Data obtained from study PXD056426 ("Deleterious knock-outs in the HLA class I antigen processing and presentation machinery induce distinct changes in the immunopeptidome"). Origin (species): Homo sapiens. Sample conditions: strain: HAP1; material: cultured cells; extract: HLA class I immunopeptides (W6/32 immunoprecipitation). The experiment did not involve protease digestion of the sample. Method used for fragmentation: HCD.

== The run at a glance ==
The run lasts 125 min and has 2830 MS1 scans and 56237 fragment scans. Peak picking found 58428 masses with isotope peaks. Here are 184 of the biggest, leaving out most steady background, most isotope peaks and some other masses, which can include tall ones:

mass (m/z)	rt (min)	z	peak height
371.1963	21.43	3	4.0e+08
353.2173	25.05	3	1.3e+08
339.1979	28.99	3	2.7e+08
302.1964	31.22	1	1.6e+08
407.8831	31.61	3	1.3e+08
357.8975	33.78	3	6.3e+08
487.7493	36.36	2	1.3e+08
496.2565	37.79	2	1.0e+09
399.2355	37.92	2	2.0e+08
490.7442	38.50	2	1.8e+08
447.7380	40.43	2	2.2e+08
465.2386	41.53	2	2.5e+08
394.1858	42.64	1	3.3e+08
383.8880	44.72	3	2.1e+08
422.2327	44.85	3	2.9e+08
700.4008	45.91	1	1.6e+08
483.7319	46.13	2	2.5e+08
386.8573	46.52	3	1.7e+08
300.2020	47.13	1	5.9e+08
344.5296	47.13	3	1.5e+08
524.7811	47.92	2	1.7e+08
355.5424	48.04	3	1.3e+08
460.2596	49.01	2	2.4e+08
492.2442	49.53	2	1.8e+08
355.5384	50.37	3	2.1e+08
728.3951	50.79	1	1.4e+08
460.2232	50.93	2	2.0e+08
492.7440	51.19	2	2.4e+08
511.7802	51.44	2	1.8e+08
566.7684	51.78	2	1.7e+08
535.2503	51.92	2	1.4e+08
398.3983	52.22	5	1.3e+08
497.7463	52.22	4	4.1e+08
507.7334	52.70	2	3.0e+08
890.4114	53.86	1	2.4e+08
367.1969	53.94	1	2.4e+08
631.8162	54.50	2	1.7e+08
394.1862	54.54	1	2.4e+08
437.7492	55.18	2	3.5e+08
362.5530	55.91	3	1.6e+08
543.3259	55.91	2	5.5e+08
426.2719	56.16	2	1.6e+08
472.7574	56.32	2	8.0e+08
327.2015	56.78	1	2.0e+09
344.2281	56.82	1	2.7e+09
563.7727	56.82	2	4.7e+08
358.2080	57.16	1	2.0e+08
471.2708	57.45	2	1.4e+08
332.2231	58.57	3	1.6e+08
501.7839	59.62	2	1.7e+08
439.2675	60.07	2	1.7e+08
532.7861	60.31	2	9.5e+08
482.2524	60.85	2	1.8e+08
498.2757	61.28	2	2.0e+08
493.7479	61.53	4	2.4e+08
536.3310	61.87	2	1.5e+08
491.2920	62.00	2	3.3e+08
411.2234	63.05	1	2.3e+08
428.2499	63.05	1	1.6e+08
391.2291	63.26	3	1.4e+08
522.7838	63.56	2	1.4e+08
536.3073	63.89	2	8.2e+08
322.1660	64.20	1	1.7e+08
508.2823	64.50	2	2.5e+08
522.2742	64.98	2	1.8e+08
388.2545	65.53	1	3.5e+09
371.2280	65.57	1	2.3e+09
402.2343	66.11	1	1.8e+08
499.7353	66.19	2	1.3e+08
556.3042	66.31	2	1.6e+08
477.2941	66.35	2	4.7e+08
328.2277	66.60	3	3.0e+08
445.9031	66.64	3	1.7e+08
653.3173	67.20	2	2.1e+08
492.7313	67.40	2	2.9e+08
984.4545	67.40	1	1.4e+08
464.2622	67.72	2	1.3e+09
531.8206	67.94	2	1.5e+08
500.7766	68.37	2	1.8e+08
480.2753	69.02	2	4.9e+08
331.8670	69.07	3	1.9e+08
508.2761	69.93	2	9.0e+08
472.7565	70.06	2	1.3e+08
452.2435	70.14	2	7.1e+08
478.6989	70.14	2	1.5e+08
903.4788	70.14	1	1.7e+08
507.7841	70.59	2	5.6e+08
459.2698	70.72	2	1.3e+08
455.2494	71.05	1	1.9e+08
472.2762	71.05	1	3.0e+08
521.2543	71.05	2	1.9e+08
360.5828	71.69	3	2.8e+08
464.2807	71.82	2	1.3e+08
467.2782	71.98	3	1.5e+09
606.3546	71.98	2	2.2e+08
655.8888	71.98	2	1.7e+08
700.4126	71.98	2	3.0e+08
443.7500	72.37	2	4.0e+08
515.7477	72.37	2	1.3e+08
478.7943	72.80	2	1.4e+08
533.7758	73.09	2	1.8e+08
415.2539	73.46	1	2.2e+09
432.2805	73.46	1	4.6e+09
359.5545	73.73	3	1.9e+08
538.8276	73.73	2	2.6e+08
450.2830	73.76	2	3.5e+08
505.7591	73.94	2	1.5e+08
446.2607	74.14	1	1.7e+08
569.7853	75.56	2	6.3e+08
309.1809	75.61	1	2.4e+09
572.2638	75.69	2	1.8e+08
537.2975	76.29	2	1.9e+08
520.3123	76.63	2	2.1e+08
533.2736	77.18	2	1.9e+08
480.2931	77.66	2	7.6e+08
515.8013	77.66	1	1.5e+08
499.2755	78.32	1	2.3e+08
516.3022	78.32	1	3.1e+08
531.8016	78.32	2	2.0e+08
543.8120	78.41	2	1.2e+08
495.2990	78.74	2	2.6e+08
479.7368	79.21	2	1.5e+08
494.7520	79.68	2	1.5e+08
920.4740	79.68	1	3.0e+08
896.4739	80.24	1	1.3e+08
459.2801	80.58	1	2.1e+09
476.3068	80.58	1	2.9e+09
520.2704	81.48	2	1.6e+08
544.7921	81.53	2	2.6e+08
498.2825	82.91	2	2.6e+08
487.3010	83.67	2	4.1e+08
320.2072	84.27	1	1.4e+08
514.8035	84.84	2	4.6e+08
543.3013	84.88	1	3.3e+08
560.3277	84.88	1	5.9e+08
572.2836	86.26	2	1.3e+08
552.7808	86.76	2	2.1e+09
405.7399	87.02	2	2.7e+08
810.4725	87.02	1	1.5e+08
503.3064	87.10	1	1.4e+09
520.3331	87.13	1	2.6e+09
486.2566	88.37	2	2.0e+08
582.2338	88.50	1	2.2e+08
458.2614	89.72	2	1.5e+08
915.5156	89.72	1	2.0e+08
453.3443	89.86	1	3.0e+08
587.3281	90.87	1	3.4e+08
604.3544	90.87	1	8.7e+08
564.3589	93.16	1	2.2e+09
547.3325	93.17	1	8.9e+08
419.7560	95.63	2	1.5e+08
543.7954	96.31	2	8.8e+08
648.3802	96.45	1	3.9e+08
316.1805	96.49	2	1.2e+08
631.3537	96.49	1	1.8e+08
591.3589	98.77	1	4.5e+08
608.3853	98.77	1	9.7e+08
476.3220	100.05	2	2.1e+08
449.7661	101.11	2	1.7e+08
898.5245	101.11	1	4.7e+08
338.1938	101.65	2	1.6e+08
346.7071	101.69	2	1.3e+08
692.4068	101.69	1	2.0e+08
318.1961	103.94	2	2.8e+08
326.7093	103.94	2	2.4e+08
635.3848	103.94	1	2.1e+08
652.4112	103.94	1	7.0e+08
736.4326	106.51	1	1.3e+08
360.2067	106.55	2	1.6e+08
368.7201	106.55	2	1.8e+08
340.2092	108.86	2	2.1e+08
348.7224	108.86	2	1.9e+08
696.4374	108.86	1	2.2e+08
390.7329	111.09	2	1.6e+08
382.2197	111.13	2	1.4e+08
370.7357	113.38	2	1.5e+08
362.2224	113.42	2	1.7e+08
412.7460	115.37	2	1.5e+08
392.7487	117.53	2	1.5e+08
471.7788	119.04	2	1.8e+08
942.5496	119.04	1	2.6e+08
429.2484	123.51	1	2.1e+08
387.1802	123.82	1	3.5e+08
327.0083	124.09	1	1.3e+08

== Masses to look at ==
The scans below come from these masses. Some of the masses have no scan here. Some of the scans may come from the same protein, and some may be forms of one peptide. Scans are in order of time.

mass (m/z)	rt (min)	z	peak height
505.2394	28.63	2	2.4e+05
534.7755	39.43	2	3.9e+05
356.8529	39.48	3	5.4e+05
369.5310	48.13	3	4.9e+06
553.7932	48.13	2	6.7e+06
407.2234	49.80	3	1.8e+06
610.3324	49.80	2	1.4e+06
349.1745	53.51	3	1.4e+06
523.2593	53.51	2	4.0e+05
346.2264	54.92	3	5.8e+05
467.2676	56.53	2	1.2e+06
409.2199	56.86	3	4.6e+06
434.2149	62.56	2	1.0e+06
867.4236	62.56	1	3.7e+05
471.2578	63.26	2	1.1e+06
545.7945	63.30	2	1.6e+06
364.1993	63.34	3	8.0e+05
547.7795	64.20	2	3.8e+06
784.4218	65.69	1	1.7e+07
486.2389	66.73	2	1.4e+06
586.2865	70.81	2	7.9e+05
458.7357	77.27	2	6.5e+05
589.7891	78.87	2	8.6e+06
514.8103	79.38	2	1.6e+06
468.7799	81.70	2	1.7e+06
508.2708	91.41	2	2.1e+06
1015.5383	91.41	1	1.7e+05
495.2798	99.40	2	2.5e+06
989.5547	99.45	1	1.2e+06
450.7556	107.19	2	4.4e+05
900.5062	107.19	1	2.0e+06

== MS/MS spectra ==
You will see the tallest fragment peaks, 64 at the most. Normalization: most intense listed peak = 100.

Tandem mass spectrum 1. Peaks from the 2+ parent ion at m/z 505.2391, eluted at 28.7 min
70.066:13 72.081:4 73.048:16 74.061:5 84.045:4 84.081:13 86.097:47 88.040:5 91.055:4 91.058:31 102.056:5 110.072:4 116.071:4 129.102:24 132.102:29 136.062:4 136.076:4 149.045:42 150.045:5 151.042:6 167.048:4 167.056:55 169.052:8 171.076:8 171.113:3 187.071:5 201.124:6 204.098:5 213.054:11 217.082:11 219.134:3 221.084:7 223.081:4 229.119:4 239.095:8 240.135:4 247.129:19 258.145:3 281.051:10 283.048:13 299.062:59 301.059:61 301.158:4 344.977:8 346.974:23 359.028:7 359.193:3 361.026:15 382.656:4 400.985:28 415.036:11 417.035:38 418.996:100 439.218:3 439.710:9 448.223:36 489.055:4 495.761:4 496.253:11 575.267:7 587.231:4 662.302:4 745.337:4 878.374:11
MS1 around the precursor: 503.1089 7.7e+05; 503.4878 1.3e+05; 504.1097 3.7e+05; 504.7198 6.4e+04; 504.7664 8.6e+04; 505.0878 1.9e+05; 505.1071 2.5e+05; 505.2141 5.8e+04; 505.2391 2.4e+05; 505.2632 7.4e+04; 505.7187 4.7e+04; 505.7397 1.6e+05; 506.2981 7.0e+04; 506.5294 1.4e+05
Putative peptide: KETSESTDL
Probability: 0.90
Source protein: Serine/threonine-protein kinase ATR (ATR, Q13535)
Peak identities: imm(L/I) = 86.097; y1+ = 132.102; y2+ = 247.129; imm(K-NH3) = 84.081; b8+ = 878.374; b5+ = 575.267; imm(D) = 88.040; imm(E) = 102.056; imm(T) = 74.061; b2-H2O+ = 240.135; y2-H2O+ = 229.119; imm(E-H2O) = 84.045; b7-H2O+ = 745.337; b6+ = 662.302; b3+ = 359.193; b2+ = 258.145

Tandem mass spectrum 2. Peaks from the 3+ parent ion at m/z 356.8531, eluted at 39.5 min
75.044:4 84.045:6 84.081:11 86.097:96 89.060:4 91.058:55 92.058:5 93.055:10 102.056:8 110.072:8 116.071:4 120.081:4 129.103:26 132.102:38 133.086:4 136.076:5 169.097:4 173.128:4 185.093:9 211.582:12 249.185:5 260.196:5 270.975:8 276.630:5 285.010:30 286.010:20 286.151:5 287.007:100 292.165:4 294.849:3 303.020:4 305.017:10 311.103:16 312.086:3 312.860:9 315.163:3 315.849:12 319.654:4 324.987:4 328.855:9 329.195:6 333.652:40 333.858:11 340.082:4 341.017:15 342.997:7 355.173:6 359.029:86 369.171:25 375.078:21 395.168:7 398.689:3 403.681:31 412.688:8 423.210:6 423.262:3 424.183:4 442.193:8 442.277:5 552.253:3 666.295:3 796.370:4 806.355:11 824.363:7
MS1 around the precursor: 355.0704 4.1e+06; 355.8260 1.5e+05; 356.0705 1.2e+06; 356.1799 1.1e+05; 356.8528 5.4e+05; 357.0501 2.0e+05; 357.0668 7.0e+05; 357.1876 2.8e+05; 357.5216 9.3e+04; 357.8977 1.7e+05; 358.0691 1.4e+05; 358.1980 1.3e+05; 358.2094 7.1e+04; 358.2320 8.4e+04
Putative peptide: REHENASIL
Probability: 0.99
Source protein: Uncharacterized protein KIAA1671 (KIAA1671, Q9BY89)
Peak identities: imm(L/I) = 86.097; b5++ = 333.652; y1+ = 132.102; b7-H2O++ = 403.681; b6++ = 369.171; b7-H2O+ = 806.355; imm(E) = 102.056; imm(H) = 110.072; b7++ = 412.688; b7+ = 824.363; imm(E-H2O) = 84.045; b3+ = 423.210; b2+ = 286.151; b4++ = 276.630; a7+ = 796.370; b4+ = 552.253; b5+ = 666.295

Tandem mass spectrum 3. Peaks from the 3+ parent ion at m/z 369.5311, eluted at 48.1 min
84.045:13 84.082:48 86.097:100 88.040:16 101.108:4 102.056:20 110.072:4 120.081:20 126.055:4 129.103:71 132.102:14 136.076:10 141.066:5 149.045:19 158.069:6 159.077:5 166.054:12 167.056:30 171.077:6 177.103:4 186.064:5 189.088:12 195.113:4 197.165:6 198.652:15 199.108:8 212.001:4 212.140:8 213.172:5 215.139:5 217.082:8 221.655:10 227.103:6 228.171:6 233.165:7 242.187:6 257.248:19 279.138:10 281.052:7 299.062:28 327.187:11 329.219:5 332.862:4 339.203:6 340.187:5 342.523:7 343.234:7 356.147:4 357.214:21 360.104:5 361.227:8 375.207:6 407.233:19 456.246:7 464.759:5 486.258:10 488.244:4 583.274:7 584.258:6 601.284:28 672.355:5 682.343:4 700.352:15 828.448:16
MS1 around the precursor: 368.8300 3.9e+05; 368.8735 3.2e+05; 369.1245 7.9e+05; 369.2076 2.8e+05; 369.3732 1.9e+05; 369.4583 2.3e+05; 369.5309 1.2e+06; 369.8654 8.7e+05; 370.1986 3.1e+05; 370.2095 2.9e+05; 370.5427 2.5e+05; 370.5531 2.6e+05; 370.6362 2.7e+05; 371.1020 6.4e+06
Putative peptide: KLDEDVKM(+15.99)I
Probability: 0.99
Source protein: Nuclear transcription factor Y subunit gamma (NFYC, Q13952)
Peak identities: imm(L/I) = 86.097; imm(K-NH3) = 84.082; b5+ = 601.284; b3+ = 357.214; imm(E) = 102.056; y3+ = 407.233; imm(D) = 88.040; b7+ = 828.448; b6+ = 700.352; y1+ = 132.102; imm(E-H2O) = 84.045; b4+ = 486.258; y2+ = 279.138; y3-CH4SO+ = 343.234; b5-H2O+ = 583.274; b5-NH3+ = 584.258; b2+ = 242.187; internal VKM(+15.99) = 375.207; b3-H2O+ = 339.203; y2-CH4SO+ = 215.139; b3-NH3+ = 340.187; a6+ = 672.355; a3+ = 329.219; internal DED = 360.104; b6-H2O+ = 682.343; b8++ = 488.244; a1+ = 101.108

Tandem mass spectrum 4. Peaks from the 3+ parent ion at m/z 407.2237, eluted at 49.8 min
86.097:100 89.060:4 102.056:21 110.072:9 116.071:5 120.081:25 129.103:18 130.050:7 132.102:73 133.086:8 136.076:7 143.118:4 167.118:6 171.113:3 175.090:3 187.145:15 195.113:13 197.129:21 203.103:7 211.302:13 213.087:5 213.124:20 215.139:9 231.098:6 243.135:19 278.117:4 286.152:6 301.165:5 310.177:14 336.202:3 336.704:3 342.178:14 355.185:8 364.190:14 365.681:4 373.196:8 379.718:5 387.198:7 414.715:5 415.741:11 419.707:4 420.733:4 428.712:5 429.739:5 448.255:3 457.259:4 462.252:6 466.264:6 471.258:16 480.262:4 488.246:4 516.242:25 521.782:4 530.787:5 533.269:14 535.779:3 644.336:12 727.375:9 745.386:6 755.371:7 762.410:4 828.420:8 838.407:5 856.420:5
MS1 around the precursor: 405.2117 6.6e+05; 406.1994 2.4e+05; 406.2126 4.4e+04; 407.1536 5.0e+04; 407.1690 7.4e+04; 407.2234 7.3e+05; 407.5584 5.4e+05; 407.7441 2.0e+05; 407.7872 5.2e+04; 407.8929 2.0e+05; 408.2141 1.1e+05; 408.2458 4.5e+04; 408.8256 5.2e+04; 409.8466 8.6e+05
Putative peptide: RETEKTLTEL
Probability: 0.99
Source protein: Synaptosomal-associated protein 23 (SNAP23, O00161)
Peak identities: imm(L/I) = 86.097; y1+ = 132.102; b4+ = 516.242; internal TL-H2O = 197.129; imm(E) = 102.056; y2-H2O+ = 243.135; b8-H2O++ = 471.258; internal TL-CO = 187.145; b6-H2O++ = 364.190; b5+ = 644.336; b6-H2O+ = 727.375; internal TL = 215.139; b6++ = 373.196; b3+ = 387.198; internal ET-CO = 203.103; b6+ = 745.386; b2+ = 286.152; internal ET = 231.098; b7++ = 429.739; internal ET-H2O = 213.087; b8++ = 480.262; a4+ = 488.246; b7-H2O++ = 420.733; b9-H2O++ = 535.779

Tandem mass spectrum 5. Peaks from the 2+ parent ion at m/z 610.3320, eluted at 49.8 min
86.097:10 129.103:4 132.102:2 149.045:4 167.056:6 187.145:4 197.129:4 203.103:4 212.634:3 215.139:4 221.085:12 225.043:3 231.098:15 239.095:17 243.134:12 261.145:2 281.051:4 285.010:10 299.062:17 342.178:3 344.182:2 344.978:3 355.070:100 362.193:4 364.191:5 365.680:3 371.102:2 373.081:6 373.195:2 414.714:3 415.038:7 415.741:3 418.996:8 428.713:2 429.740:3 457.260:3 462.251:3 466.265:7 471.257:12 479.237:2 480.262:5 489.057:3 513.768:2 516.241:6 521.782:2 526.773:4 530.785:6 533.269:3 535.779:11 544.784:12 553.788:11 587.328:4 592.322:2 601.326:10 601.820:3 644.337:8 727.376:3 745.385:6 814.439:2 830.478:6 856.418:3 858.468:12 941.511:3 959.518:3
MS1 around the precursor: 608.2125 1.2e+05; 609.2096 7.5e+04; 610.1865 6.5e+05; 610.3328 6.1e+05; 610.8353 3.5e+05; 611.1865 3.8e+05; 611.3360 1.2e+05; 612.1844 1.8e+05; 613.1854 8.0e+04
The same neutral mass as scan 4, at another charge and at about the same time. The peaks in common include scan 4's b4+, b5+, b6+, b6++, b7++, b8++ and y1+.
Putative peptide: RETEKTLTEL
Probability: 0.99
Source protein: Synaptosomal-associated protein 23 (SNAP23, O00161)
Peak identities: b7+ = 858.468; b8-H2O++ = 471.257; b9++ = 544.784; y2-H2O+ = 243.134; b9-H2O++ = 535.779; precursor-H2O++ = 601.326; imm(L/I) = 86.097; b5+ = 644.337; b4+ = 516.241; a7+ = 830.478; b6+ = 745.385; b8++ = 480.262; b6-H2O++ = 364.191; y3+ = 362.193; precursor-NH3++ = 601.820; b6-H2O+ = 727.376; b8-H2O+ = 941.511; b8+ = 959.518; b7++ = 429.740; y2+ = 261.145; y1+ = 132.102; b6++ = 373.195; y3-H2O+ = 344.182

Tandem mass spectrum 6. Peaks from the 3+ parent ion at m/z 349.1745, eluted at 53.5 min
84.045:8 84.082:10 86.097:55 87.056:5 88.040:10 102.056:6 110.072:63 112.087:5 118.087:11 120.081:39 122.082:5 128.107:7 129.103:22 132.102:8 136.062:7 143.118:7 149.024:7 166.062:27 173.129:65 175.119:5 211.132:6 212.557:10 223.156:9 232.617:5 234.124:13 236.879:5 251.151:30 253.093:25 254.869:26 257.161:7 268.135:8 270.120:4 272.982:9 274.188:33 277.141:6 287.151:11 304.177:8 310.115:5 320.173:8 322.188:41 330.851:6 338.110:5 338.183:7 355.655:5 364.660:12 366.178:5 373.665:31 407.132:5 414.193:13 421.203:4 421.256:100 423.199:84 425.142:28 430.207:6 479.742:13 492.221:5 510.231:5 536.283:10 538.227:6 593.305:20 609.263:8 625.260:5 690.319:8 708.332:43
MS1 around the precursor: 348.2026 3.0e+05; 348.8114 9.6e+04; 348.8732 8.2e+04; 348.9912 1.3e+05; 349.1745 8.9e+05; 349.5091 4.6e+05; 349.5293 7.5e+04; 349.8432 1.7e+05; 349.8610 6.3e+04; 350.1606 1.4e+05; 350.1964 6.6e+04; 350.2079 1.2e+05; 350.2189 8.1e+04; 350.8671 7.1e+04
Putative peptide: SIHDGDFRV
Probability: 0.99
Source protein: Lathosterol oxidase (SC5D, O75845)
Peak identities: y3+ = 421.256; y7++ = 423.199; a2+ = 173.129; imm(H) = 110.072; imm(L/I) = 86.097; y6+ = 708.332; imm(F) = 120.081; y2+ = 274.188; internal IH = 251.151; internal HDGD = 425.142; internal HD = 253.093; y5+ = 593.305; y8++ = 479.742; y7-H2O++ = 414.193; y1+ = 118.087; y4+ = 536.283; imm(D) = 88.040; internal IH-CO = 223.156; b3-H2O+ = 320.173; y6-H2O+ = 690.319; internal FR = 304.177; b3+ = 338.183; y2-NH3+ = 257.161; y3++ = 211.132; internal IHD = 366.178; b5+ = 510.231; b5-H2O+ = 492.221; imm(R-NH3) = 112.087; internal HDG = 310.115; b6+ = 625.260

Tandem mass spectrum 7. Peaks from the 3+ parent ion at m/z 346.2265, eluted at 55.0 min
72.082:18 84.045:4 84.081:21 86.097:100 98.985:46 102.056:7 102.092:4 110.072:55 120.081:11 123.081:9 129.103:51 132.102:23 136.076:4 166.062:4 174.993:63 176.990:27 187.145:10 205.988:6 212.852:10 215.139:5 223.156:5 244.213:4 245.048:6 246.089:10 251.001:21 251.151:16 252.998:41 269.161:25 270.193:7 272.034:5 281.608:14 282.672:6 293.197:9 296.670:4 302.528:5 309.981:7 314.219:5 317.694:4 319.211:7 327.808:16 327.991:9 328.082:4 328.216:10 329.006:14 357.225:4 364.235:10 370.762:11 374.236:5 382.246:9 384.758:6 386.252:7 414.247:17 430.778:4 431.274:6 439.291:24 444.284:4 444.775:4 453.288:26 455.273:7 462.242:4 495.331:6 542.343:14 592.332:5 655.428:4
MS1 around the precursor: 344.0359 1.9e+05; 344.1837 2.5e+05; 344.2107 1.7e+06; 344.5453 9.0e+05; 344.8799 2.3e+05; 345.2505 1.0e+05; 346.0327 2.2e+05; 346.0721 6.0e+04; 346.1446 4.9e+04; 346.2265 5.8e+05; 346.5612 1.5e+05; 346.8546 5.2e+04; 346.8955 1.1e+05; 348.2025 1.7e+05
Putative peptide: RLSGKILHI
Probability: 0.99
Source protein: Serine/threonine-protein kinase mTOR (MTOR, P42345)
Peak identities: imm(L/I) = 86.097; imm(H) = 110.072; b8++ = 453.288; y2+ = 269.161; y1+ = 132.102; imm(K-NH3) = 84.081; b4+ = 414.247; y2-H2O+ = 251.151; b5+ = 542.343; y3-H2O+ = 364.235; b6++ = 328.216; y3+ = 382.246; b2+ = 270.193; a4+ = 386.252; b6-H2O++ = 319.211; b7++ = 384.758; y4+ = 495.331; b8-NH3++ = 444.775; b3+ = 357.225; b8-H2O++ = 444.284; b6+ = 655.428

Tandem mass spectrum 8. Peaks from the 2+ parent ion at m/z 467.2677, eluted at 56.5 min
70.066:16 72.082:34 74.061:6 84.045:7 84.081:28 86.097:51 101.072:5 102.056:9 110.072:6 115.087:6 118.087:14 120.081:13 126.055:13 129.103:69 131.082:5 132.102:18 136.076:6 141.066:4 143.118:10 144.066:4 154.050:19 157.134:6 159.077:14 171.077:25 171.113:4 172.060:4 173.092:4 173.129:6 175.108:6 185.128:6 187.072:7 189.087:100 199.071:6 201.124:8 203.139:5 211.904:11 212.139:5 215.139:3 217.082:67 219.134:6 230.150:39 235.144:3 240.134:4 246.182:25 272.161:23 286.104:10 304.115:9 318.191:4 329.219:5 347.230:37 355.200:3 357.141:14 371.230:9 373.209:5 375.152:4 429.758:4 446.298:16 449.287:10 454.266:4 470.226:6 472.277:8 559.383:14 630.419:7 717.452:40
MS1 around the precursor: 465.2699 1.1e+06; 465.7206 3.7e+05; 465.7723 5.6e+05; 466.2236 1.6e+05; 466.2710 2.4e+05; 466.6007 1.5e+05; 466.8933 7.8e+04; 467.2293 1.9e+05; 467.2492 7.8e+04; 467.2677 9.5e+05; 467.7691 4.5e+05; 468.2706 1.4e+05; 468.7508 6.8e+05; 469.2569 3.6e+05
Putative peptide: SESALVTKV
Probability: 0.99
Source protein: Cationic amino acid transporter 3 (SLC7A3, Q8WY07)
Peak identities: a2+ = 189.087; b2+ = 217.082; imm(L/I) = 86.097; y7+ = 717.452; internal TK = 230.150; y3+ = 347.230; imm(V) = 72.082; imm(K-NH3) = 84.081; y2+ = 246.182; internal SAL = 272.161; y4+ = 446.298; y5+ = 559.383; y1+ = 118.087; internal SA = 159.077; b4-H2O+ = 357.141; b3-H2O+ = 286.104; internal SALV = 371.230; imm(E) = 102.056; b3+ = 304.115; internal VT = 201.124; y6+ = 630.419; imm(E-H2O) = 84.045; imm(T) = 74.061; internal VT-CO = 173.129; internal AL-CO = 157.134; b2-H2O+ = 199.071; b5-H2O+ = 470.226; internal AL = 185.128; internal SA-CO = 131.082; internal TK-H2O = 212.139; y3-H2O+ = 329.219; b4+ = 375.152; internal SA-H2O = 141.066; y4-NH3++ = 215.139

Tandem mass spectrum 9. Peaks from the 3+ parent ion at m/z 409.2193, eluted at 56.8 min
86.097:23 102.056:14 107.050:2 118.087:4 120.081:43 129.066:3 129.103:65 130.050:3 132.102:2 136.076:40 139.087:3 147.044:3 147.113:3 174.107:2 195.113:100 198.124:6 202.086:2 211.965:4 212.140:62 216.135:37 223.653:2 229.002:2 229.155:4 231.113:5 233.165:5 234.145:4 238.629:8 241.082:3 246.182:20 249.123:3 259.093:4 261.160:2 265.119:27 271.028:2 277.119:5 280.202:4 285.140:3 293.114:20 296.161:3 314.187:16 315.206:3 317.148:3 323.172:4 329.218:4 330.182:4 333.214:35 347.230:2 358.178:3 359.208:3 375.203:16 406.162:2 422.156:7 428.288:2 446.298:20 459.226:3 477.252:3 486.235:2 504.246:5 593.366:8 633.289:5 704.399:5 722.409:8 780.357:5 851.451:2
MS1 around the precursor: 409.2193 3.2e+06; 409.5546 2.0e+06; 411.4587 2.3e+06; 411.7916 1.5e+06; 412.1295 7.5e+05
Putative peptide: M(+15.99)LDKEFTVKV
Probability: 0.65
Peak identities: imm(F) = 120.081; imm(L/I) = 86.097; y2+ = 246.182; y4+ = 446.298; imm(E) = 102.056; y5+ = 593.366; y6+ = 722.409; b5+ = 633.289; b4+ = 504.246; b6+ = 780.357; y6-H2O+ = 704.399; y1+ = 118.087; y2-NH3+ = 229.155; internal TVK = 329.218; b5++ = 317.148; b4-H2O+ = 486.235; y4-H2O+ = 428.288; y4++ = 223.653

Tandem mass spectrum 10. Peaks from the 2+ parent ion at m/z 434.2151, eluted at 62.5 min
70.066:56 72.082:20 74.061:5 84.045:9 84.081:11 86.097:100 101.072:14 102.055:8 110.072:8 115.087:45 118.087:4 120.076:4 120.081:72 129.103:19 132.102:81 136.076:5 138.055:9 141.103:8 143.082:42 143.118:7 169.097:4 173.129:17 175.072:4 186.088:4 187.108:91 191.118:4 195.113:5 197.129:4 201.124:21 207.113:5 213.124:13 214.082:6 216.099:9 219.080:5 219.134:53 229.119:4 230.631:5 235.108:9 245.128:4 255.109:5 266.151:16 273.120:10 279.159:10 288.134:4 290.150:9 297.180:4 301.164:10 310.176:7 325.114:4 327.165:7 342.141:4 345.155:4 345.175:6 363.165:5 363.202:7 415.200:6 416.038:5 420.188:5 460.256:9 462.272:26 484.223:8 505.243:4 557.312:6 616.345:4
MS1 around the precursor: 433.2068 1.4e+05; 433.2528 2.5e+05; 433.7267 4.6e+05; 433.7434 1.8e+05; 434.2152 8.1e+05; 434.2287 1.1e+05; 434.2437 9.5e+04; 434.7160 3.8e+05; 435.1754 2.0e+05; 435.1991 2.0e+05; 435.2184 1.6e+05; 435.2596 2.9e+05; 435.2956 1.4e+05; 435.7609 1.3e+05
Putative peptide: AAFSQGSSL
Probability: 0.98
Source protein: Zinc finger protein 324A (ZNF324, O75467) (or a close relative)
Peak identities: imm(L/I) = 86.097; y1+ = 132.102; imm(F) = 120.081; y2+ = 219.134; a2+ = 115.087; b2+ = 143.082; y2-H2O+ = 201.124; imm(Q) = 101.072; internal SQG = 273.120; imm(Q-NH3) = 84.045; internal FS = 235.108; internal SQ = 216.099; b3+ = 290.150; y4-H2O+ = 345.175; internal FS-CO = 207.113; internal FSQG = 420.188; internal FSQ = 363.165; internal SQG-H2O = 255.109; internal QG = 186.088; internal SS = 175.072; b5+ = 505.243; internal FSQ-H2O = 345.155

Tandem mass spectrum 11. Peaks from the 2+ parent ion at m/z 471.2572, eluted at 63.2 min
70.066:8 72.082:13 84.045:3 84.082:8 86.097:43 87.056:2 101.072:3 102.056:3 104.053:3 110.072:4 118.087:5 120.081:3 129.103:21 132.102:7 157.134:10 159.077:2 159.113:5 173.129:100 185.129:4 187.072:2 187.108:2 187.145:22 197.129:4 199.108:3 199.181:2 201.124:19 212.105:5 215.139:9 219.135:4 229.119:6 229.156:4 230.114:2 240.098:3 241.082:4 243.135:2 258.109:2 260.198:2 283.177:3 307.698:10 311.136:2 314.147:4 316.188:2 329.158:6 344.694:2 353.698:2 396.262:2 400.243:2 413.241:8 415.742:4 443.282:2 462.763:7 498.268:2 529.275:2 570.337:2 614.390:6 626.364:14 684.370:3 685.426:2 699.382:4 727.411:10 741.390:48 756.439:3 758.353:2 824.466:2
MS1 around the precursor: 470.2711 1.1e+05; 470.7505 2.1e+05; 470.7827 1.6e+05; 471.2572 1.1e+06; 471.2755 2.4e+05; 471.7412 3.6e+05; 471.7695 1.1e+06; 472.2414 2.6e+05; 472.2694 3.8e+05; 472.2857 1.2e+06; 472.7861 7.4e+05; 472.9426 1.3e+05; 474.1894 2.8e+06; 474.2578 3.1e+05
Putative peptide: SLDGRPPSL
Probability: 0.99
Source protein: CDK5 and ABL1 enzyme substrate 2 (CABLES2, Q9BTV7)
Peak identities: a2+ = 173.129; y7+ = 741.390; imm(L/I) = 86.097; b2+ = 201.124; y6+ = 626.364; y4+ = 413.241; imm(P) = 70.066; y1+ = 132.102; internal DGR = 329.158; internal LD = 229.119; y2+ = 219.135; y3+ = 316.188; b5+ = 529.275

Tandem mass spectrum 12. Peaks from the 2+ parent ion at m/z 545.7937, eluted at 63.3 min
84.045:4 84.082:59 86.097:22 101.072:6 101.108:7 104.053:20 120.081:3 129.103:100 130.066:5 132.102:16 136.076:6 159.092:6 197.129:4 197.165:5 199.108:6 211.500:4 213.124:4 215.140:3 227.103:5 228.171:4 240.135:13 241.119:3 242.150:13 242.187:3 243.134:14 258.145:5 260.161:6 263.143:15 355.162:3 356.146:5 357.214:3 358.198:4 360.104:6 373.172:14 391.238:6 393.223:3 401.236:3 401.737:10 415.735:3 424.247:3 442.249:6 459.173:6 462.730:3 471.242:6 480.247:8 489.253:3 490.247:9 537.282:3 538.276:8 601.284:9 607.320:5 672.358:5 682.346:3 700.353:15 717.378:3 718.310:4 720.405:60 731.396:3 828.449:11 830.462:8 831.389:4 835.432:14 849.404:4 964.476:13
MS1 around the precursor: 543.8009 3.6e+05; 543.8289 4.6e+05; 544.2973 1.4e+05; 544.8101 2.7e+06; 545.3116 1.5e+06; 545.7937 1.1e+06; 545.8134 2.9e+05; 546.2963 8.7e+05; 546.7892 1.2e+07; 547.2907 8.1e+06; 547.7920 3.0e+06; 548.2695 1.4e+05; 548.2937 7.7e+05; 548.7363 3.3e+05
Relative to scan 3, this peptide measures about 16.00 Da lighter. The peaks in common include scan 3's b2+, b3+, b5+, b6+, b7+ and y1+. Shifted by that mass, divided by the ion's charge: scan 3's b8++ to 480.247, y2+ to 263.143, y3+ to 391.238.
Putative peptide: KLDEDVKMI
Probability: 0.99
Source protein: Nuclear transcription factor Y subunit gamma (NFYC, Q13952)
Peak identities: imm(K-NH3) = 84.082; imm(L/I) = 86.097; imm(M) = 104.053; y1+ = 132.102; y2+ = 263.143; b6+ = 700.353; b7+ = 828.449; b5+ = 601.284; b8++ = 480.247; a1+ = 101.108; internal DED = 360.104; b8-H2O++ = 471.242; y3+ = 391.238; internal DEDV = 459.173; a6+ = 672.358; imm(E-H2O) = 84.045; y7-H2O+ = 831.389; y7+ = 849.404; b3+ = 357.214; b2+ = 242.187; b6-H2O+ = 682.346; precursor-NH3++ = 537.282
Likely also present: KEDPTSFRL (2+), giving b2+ = 258.145; b3+ = 373.172; y6+ = 720.405; y7+ = 835.432; y8+ = 964.476

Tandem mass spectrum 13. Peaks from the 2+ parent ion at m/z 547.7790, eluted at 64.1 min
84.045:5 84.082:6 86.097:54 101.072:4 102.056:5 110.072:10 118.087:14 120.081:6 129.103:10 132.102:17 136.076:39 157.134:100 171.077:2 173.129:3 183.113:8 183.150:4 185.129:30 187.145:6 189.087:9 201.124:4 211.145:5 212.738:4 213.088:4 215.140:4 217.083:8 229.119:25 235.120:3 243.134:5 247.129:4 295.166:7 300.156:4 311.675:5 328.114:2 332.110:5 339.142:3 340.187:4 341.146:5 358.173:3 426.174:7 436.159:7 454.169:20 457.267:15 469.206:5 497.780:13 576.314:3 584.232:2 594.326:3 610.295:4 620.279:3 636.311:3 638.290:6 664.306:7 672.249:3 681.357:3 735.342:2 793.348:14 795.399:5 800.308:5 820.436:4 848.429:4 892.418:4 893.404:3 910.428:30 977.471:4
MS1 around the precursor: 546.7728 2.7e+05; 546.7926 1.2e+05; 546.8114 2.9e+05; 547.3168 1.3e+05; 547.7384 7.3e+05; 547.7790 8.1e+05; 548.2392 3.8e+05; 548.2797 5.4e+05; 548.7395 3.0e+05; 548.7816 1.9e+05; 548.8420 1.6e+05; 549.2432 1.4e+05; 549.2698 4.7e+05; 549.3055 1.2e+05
Putative peptide: ALDNSHPIEV
Probability: 0.99
Source protein: Puromycin-sensitive aminopeptidase (NPEPPS, P55786) (or a close relative)
Peak identities: a2+ = 157.134; imm(L/I) = 86.097; b2+ = 185.129; y8+ = 910.428; y2-H2O+ = 229.119; internal DNSH = 454.169; y4+ = 457.267; y1+ = 118.087; imm(H) = 110.072; b6+ = 638.290; internal IE = 243.134; imm(E) = 102.056; y7+ = 795.399; imm(E-H2O) = 84.045; internal PI = 211.145; b9+ = 977.471; b8+ = 848.429; b3+ = 300.156; internal IE-CO = 215.140; internal PIE = 340.187; y8-H2O+ = 892.418; a6+ = 610.295; internal PI-CO = 183.150; a8+ = 820.436; y2+ = 247.129; internal NSH = 339.142; y8-NH3+ = 893.404; y6+ = 681.357; y5-H2O+ = 576.314; b6-H2O+ = 620.279; y5+ = 594.326; internal HP = 235.120; b7+ = 735.342

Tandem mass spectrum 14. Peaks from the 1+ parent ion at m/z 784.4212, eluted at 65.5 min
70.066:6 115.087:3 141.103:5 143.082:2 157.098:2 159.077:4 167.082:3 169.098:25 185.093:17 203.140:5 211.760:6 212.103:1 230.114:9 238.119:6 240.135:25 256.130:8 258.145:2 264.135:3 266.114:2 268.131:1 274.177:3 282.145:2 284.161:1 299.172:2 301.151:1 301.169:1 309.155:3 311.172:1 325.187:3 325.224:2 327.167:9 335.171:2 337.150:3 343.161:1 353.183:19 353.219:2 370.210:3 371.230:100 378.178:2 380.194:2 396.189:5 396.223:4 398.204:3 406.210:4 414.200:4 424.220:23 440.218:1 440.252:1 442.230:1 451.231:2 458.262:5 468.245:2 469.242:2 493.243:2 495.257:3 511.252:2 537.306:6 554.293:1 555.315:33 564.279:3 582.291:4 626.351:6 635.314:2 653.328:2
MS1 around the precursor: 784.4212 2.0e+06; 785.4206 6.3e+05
Putative peptide: SAAPSPAAL
Probability: 0.99
Source protein: 40-kDa huntingtin-associated protein (F8A1, P23610)
Peak identities: y4+ = 371.230; y6+ = 555.315; internal AP = 169.098; internal AAP = 240.135; internal PSPAA = 424.220; internal APSP = 353.183; internal PS = 185.093; b4+ = 327.167; b3+ = 230.114; internal APS = 256.130; imm(P) = 70.066; internal APS-H2O = 238.119; y6-H2O+ = 537.306; y7+ = 626.351; internal AP-CO = 141.103; y2+ = 203.140; y5+ = 458.262; b5-H2O+ = 396.189; b7+ = 582.291; b5+ = 414.200; b2+ = 159.077; b7-H2O+ = 564.279; y3+ = 274.177; internal PS-H2O = 167.082; b4-H2O+ = 309.155; internal PSP-H2O = 264.135; internal AA-CO = 115.087; b8+ = 653.328; internal PS-CO = 157.098; a4+ = 299.172; b6-H2O+ = 493.243; internal PSP = 282.145; b6+ = 511.252; y4-H2O+ = 353.219; b8-H2O+ = 635.314; internal AA = 143.082; y5-H2O+ = 440.252; a7+ = 554.293

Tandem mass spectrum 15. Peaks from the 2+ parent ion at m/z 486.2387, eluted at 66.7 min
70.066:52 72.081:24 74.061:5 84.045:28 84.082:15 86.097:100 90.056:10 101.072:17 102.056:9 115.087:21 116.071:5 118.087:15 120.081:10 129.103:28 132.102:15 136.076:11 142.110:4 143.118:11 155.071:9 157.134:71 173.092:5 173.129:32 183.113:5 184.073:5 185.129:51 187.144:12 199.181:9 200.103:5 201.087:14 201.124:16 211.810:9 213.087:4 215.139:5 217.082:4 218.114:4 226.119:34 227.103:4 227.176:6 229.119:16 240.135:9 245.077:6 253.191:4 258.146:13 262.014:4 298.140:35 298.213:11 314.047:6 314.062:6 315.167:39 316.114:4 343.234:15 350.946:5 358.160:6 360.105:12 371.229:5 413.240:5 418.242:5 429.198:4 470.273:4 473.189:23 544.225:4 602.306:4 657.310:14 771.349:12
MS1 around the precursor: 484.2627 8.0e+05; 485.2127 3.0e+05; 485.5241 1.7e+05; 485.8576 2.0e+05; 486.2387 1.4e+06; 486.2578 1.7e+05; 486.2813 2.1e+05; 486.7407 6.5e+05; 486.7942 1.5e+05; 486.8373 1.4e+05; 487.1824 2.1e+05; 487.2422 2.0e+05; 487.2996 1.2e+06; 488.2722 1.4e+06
Putative peptide: ALIDEDPQA
Probability: 0.99
Source protein: Protein SGT1 homolog (SUGT1, Q9Y2Z0)
Peak identities: imm(L/I) = 86.097; a2+ = 157.134; imm(P) = 70.066; b2+ = 185.129; y3+ = 315.167; y3-NH3+ = 298.140; internal PQ = 226.119; imm(E-H2O) = 84.045; internal IDED = 473.189; imm(Q) = 101.072; internal ID-CO = 201.124; internal ID = 229.119; y2-NH3+ = 201.087; b6+ = 657.310; internal DED = 360.105; b3+ = 298.213; y1+ = 90.056; imm(E) = 102.056; internal LI-CO = 199.181; internal IDE = 358.160; internal LI = 227.176; internal DE = 245.077; b4+ = 413.240; y2-H2O+ = 200.103; y2+ = 218.114; internal DP = 213.087; internal DE-CO = 217.082

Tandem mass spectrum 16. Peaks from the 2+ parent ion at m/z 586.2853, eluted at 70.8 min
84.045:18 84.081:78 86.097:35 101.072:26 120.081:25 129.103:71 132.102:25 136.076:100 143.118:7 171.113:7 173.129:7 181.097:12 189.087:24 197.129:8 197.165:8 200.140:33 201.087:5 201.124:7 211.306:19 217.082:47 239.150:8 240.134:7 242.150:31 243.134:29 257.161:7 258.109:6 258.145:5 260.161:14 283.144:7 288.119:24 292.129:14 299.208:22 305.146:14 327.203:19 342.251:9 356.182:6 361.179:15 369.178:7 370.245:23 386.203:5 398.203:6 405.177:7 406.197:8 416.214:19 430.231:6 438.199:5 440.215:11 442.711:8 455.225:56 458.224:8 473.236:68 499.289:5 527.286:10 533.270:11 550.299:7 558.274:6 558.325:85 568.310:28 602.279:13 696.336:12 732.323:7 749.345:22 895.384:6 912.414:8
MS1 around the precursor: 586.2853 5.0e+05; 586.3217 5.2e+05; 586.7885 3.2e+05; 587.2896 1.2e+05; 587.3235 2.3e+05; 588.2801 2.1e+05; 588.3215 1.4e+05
Putative peptide: SEKQEFYQL
Probability: 0.99
Source protein: Ran-binding protein 6 (RANBP6, O60518)
Peak identities: imm(Y) = 136.076; imm(K-NH3) = 84.081; b4+ = 473.236; b4-H2O+ = 455.225; b2+ = 217.082; imm(L/I) = 86.097; y2-H2O+ = 242.150; y2-NH3+ = 243.134; imm(Q) = 101.072; imm(F) = 120.081; y1+ = 132.102; a2+ = 189.087; b6+ = 749.345; imm(E-H2O) = 84.045; y2+ = 260.161; b5+ = 602.279; internal KQEF = 533.270; y3-NH3+ = 406.197; b7+ = 912.414; internal QEF = 405.177; b6-NH3+ = 732.323; b7-NH3+ = 895.384; internal EKQ = 386.203

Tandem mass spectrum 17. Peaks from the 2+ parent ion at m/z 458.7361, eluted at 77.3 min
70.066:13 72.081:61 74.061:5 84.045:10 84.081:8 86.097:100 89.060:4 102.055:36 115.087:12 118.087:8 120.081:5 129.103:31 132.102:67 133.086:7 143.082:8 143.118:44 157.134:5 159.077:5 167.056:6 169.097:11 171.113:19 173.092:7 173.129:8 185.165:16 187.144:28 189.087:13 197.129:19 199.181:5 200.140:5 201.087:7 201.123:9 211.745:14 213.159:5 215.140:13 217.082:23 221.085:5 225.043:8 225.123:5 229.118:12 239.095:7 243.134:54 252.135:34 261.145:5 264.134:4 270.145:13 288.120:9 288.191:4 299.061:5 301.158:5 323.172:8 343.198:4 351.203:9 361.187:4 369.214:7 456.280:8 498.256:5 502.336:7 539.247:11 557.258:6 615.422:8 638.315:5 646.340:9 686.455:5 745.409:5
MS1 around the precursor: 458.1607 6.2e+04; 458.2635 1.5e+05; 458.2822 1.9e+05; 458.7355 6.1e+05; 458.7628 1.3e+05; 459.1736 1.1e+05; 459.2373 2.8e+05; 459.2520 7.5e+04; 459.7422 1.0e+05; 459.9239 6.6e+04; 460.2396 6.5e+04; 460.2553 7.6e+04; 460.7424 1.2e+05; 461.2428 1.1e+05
Putative peptide: SEAPATVEL
Probability: 0.99
Source protein: Transcription factor E2F7 (E2F7, Q96AV8)
Peak identities: imm(L/I) = 86.097; y1+ = 132.102; imm(V) = 72.081; y2-H2O+ = 243.134; imm(E) = 102.055; internal PAT-H2O = 252.135; b2+ = 217.082; imm(P) = 70.066; a2+ = 189.087; internal PAT = 270.145; internal VE = 229.118; b6-H2O+ = 539.247; internal AP = 169.097; imm(E-H2O) = 84.045; internal TV = 201.123; b3+ = 288.120; internal TV-CO = 173.129; internal EA = 201.087; internal AT = 173.092; internal PATV = 369.214; b6+ = 557.258; b7-H2O+ = 638.315; y2+ = 261.145; internal PATVE = 498.256; imm(T) = 74.061

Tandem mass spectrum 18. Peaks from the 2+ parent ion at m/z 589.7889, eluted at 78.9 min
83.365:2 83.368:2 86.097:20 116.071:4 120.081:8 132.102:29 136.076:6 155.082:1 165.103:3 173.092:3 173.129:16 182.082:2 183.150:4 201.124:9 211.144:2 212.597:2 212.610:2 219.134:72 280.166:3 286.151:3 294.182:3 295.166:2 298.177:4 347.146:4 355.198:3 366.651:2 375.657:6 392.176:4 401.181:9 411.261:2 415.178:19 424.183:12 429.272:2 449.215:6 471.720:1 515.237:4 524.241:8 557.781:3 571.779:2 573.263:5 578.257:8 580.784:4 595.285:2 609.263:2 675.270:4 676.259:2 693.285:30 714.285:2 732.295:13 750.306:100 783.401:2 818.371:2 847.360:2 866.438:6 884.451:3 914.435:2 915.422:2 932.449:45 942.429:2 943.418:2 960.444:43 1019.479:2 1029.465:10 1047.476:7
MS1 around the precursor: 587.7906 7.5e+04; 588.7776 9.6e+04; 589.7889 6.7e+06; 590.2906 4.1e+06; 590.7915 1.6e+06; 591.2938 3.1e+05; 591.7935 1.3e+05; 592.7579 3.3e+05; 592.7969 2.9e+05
Putative peptide: REYEDGPLSL
Probability: 0.99
Source protein: Transcription factor E2F7 (E2F7, Q96AV8)
Peak identities: b6+ = 750.306; y2+ = 219.134; a8+ = 932.449; b8+ = 960.444; b5+ = 693.285; y1+ = 132.102; imm(L/I) = 86.097; b7-H2O++ = 415.178; b6-H2O+ = 732.295; b7++ = 424.183; b9-H2O+ = 1029.465; y2-H2O+ = 201.124; b9++ = 524.241; b4+ = 578.257; b9+ = 1047.476; imm(Y) = 136.076; b6++ = 375.657; b3+ = 449.215; b5++ = 347.146; precursor-H2O++ = 580.784; internal PL-CO = 183.150; internal PLS = 298.177; b9-H2O++ = 515.237; b5-H2O+ = 675.270; internal PLS-H2O = 280.166; internal GPLS = 355.198; b2+ = 286.151; b5-NH3+ = 676.259; internal PL = 211.144; a9+ = 1019.479; b8-H2O+ = 942.429; y4+ = 429.272; b7+ = 847.360; b6-H2O++ = 366.651; y4-H2O+ = 411.261; b8-NH3+ = 943.418; internal GP = 155.082; b8-H2O++ = 471.720

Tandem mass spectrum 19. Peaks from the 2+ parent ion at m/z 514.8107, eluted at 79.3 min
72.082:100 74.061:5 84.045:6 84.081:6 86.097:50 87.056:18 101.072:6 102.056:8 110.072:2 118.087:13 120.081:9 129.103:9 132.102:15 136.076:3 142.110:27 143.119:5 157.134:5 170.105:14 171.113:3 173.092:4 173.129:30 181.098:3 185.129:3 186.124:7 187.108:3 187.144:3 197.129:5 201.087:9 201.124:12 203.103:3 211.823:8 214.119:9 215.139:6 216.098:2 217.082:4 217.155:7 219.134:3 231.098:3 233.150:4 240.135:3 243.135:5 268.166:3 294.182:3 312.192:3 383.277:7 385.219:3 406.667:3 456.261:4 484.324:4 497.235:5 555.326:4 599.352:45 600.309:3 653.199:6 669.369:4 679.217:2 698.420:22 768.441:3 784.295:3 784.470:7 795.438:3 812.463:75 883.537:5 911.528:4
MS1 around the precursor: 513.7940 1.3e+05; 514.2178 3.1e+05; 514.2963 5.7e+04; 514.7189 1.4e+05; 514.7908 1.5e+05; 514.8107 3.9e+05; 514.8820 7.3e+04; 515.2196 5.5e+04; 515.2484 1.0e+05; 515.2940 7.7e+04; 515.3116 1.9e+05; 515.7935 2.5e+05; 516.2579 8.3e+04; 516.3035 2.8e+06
Putative peptide: RILTDVNVV
Probability: 0.99
Source protein: Serine/threonine-protein kinase ATR (ATR, Q13535)
Peak identities: imm(V) = 72.082; b7+ = 812.463; imm(L/I) = 86.097; b5+ = 599.352; b6+ = 698.420; imm(N) = 87.056; y1+ = 118.087; internal VN = 214.119; y2+ = 217.155; b3+ = 383.277; a7+ = 784.470; internal VN-CO = 186.124; internal LT = 215.139; a8+ = 883.537; imm(T) = 74.061; internal LT-H2O = 197.129; internal TD = 217.082; b8+ = 911.528; b4+ = 484.324; b7-NH3+ = 795.438; internal LT-CO = 187.144

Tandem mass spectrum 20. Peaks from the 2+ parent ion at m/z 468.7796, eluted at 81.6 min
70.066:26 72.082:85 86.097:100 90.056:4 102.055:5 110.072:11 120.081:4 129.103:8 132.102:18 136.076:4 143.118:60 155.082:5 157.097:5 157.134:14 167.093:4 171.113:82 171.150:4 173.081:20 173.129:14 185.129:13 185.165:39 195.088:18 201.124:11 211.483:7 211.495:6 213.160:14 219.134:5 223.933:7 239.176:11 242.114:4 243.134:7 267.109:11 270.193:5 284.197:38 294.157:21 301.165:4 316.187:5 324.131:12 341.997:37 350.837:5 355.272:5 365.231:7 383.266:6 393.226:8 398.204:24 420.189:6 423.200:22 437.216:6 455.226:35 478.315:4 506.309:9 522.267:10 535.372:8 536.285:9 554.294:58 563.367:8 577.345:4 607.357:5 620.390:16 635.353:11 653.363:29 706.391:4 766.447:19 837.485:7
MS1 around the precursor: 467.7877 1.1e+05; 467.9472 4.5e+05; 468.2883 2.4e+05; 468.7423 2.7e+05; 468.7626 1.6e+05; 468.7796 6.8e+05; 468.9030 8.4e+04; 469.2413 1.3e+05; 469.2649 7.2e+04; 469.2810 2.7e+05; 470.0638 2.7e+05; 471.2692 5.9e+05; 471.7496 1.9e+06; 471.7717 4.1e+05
Putative peptide: VALVVGHEL
Probability: 0.99
Source protein: Puromycin-sensitive aminopeptidase (NPEPPS, P55786) (or a close relative)
Peak identities: imm(L/I) = 86.097; imm(V) = 72.082; b2+ = 171.113; a2+ = 143.118; y5+ = 554.294; internal LV-CO = 185.165; b3+ = 284.197; y4+ = 455.226; y6+ = 653.363; y3+ = 398.204; internal VGHE = 423.200; internal VGH = 294.157; y7+ = 766.447; y1+ = 132.102; internal GH = 195.088; internal AL-CO = 157.134; internal LV = 213.160; internal AL = 185.129; internal GHE = 324.131; imm(H) = 110.072; y6-H2O+ = 635.353; internal HE = 267.109; y5-H2O+ = 536.285; internal VG-CO = 129.103; internal VVGH = 393.226; y2-H2O+ = 243.134; y8+ = 837.485; y4-H2O+ = 437.216; b4+ = 383.266; internal VG = 157.097; a4+ = 355.272; imm(E) = 102.055; internal GH-CO = 167.093

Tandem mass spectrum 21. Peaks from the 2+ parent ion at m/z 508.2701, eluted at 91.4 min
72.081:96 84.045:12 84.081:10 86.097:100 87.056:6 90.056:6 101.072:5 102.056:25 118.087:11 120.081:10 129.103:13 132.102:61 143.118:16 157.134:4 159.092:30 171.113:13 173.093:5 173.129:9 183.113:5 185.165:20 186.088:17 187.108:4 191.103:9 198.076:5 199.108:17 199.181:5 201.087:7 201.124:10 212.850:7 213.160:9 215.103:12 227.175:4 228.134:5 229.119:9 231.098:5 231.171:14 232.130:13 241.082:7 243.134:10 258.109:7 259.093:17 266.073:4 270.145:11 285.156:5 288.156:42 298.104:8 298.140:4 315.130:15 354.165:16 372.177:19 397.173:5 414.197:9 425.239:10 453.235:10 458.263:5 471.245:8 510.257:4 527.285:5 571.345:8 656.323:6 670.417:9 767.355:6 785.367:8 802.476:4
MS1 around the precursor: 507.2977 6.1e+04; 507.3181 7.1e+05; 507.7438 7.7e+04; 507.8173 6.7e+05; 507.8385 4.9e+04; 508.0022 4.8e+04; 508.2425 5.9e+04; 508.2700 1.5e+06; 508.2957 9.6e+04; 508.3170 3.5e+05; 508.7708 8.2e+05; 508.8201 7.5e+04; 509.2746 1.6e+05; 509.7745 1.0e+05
Putative peptide: EELVGQEVL
Probability: 0.99
Source protein: Phospholipase A and acyltransferase 3 (PLAAT3, P53816)
Peak identities: imm(L/I) = 86.097; imm(V) = 72.081; y1+ = 132.102; a1+ = 102.056; b3+ = 372.177; b2+ = 259.093; internal GQ = 186.088; b3-H2O+ = 354.165; internal GQE = 315.130; y2+ = 231.171; imm(E-H2O) = 84.045; b4-H2O+ = 453.235; internal EV-CO = 201.124; internal EL = 243.134; y2-H2O+ = 213.160; internal VGQE = 414.197; internal EV = 229.119; b7+ = 785.367; b4+ = 471.245; b2-H2O+ = 241.082; internal QE = 258.109; b7-H2O+ = 767.355; b6+ = 656.323; imm(Q) = 101.072; internal VGQ = 285.156; a2+ = 231.098; y5-H2O+ = 527.285; b5-H2O+ = 510.257

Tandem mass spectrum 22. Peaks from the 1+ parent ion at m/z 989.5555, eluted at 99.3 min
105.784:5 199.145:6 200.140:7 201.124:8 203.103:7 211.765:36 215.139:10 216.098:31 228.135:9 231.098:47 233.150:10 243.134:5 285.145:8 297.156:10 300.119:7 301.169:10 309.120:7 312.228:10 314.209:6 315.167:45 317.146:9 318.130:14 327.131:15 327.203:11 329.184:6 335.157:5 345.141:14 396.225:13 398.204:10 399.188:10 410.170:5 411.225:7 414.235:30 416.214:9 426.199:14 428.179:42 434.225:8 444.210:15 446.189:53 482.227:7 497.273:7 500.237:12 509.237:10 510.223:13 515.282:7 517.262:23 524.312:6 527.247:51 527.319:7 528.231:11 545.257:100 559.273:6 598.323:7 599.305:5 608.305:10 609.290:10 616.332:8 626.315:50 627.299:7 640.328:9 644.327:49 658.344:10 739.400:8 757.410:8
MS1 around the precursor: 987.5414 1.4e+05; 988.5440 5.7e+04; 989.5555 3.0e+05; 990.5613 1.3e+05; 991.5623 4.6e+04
Putative peptide: TESQVVITL
Probability: 0.99
Source protein: Protein SGT1 homolog (SUGT1, Q9Y2Z0)
Peak identities: b5+ = 545.257; b4+ = 446.189; b5-H2O+ = 527.247; b6-H2O+ = 626.315; b6+ = 644.327; b2+ = 231.098; internal SQV = 315.167; b4-H2O+ = 428.179; internal SQ = 216.098; internal SQVV = 414.235; a5+ = 517.262; internal ESQV = 444.210; internal ESQ-H2O = 327.131; b3+ = 318.130; internal ESQ = 345.141; internal QVV = 327.203; b5-NH3+ = 528.231; internal VVI = 312.228; y2-H2O+ = 215.139; y2+ = 233.150; internal SQV-H2O = 297.156; internal QV = 228.135; b7+ = 757.410; a6+ = 616.332; b7-H2O+ = 739.400; internal QV-CO = 200.140; a2+ = 203.103; b6-NH3+ = 627.299; internal VIT = 314.209; internal VV = 199.145

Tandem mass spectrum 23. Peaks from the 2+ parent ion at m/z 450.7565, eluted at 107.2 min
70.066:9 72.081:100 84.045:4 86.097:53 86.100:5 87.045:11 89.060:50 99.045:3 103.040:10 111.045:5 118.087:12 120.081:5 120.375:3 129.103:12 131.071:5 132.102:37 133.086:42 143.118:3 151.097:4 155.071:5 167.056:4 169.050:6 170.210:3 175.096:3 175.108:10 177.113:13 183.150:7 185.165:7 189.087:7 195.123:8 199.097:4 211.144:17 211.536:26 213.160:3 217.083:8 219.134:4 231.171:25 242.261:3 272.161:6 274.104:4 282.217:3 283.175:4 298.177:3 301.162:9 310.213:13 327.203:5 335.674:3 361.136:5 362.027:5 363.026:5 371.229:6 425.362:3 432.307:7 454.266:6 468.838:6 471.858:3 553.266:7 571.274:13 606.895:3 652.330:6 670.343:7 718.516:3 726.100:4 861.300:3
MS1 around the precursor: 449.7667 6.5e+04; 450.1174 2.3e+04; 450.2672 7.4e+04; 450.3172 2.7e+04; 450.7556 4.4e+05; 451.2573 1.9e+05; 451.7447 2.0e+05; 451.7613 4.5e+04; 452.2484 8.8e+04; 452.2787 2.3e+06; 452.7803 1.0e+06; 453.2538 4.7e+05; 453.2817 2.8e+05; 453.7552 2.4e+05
Putative peptide: SEGSPLVVL
Probability: 0.99
Source protein: Hepatocyte growth factor receptor (MET, P08581)
Peak identities: imm(V) = 72.081; imm(L/I) = 86.097; y1+ = 132.102; y2+ = 231.171; internal PL = 211.144; internal PLV = 310.213; b6+ = 571.274; imm(P) = 70.066; b2+ = 217.083; b7+ = 670.343; internal PL-CO = 183.150; a2+ = 189.087; b6-H2O+ = 553.266; b7-H2O+ = 652.330; b4+ = 361.136; b3+ = 274.104; imm(E-H2O) = 84.045; y2-H2O+ = 213.160; internal SPL = 298.177

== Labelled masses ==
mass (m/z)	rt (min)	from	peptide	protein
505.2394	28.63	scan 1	KETSESTDL	ATR
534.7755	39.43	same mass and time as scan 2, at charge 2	REHENASIL	KIAA1671
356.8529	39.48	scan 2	REHENASIL	KIAA1671
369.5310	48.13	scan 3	KLDEDVKM(+15.99)I	NFYC
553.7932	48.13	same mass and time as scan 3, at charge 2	KLDEDVKM(+15.99)I	NFYC
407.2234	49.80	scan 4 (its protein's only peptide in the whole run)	RETEKTLTEL	SNAP23 (rests on one peptide)
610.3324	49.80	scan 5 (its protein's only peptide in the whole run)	RETEKTLTEL	SNAP23 (rests on one peptide)
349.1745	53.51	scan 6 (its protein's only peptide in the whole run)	SIHDGDFRV	SC5D (rests on one peptide)
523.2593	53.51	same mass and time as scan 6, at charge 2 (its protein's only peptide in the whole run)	SIHDGDFRV	SC5D (rests on one peptide)
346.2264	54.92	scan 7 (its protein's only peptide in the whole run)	RLSGKILHI	MTOR (rests on one peptide)
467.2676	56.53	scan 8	SESALVTKV	SLC7A3
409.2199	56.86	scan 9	M(+15.99)LDKEFTVKV (uncertain)	-
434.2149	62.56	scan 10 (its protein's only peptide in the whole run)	AAFSQGSSL	ZNF324 (or a close relative) (rests on one peptide)
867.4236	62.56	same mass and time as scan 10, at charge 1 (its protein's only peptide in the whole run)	AAFSQGSSL	ZNF324 (or a close relative) (rests on one peptide)
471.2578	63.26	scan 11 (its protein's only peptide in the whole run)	SLDGRPPSL	CABLES2 (rests on one peptide)
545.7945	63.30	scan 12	KLDEDVKMI	NFYC
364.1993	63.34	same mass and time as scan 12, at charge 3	KLDEDVKMI	NFYC
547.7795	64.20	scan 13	ALDNSHPIEV	NPEPPS (or a close relative)
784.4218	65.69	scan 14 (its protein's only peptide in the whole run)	SAAPSPAAL	F8A1 (rests on one peptide)
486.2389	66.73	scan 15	ALIDEDPQA	SUGT1
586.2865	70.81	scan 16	SEKQEFYQL	RANBP6
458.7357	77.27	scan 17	SEAPATVEL	E2F7
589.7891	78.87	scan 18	REYEDGPLSL	E2F7
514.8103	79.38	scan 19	RILTDVNVV	ATR
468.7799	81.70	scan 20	VALVVGHEL	NPEPPS (or a close relative)
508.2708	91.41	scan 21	EELVGQEVL	PLAAT3
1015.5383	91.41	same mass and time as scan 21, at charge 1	EELVGQEVL	PLAAT3
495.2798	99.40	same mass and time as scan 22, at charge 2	TESQVVITL	SUGT1
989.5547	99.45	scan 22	TESQVVITL	SUGT1
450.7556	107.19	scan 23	SEGSPLVVL	MET
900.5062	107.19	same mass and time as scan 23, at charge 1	SEGSPLVVL	MET

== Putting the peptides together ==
- Scans 1 and 19: 2 peptides of Serine/threonine-protein kinase ATR (ATR, Q13535). These scans cover residues 43-51 and 1273-1281 of its 2644 residues.
- Scans 13 and 20: 2 peptides of Puromycin-sensitive aminopeptidase (NPEPPS, P55786). These scans cover residues 346-354 and 412-421 of its 919 residues. Each could also come from a close relative.
- Scans 15 and 22: 2 peptides of Protein SGT1 homolog (SUGT1, Q9Y2Z0). These scans cover residues 21-29 and 179-187 of its 365 residues.
- Scans 17 and 18: 2 peptides of Transcription factor E2F7 (E2F7, Q96AV8). These scans cover residues 578-586 and 615-624 of its 911 residues.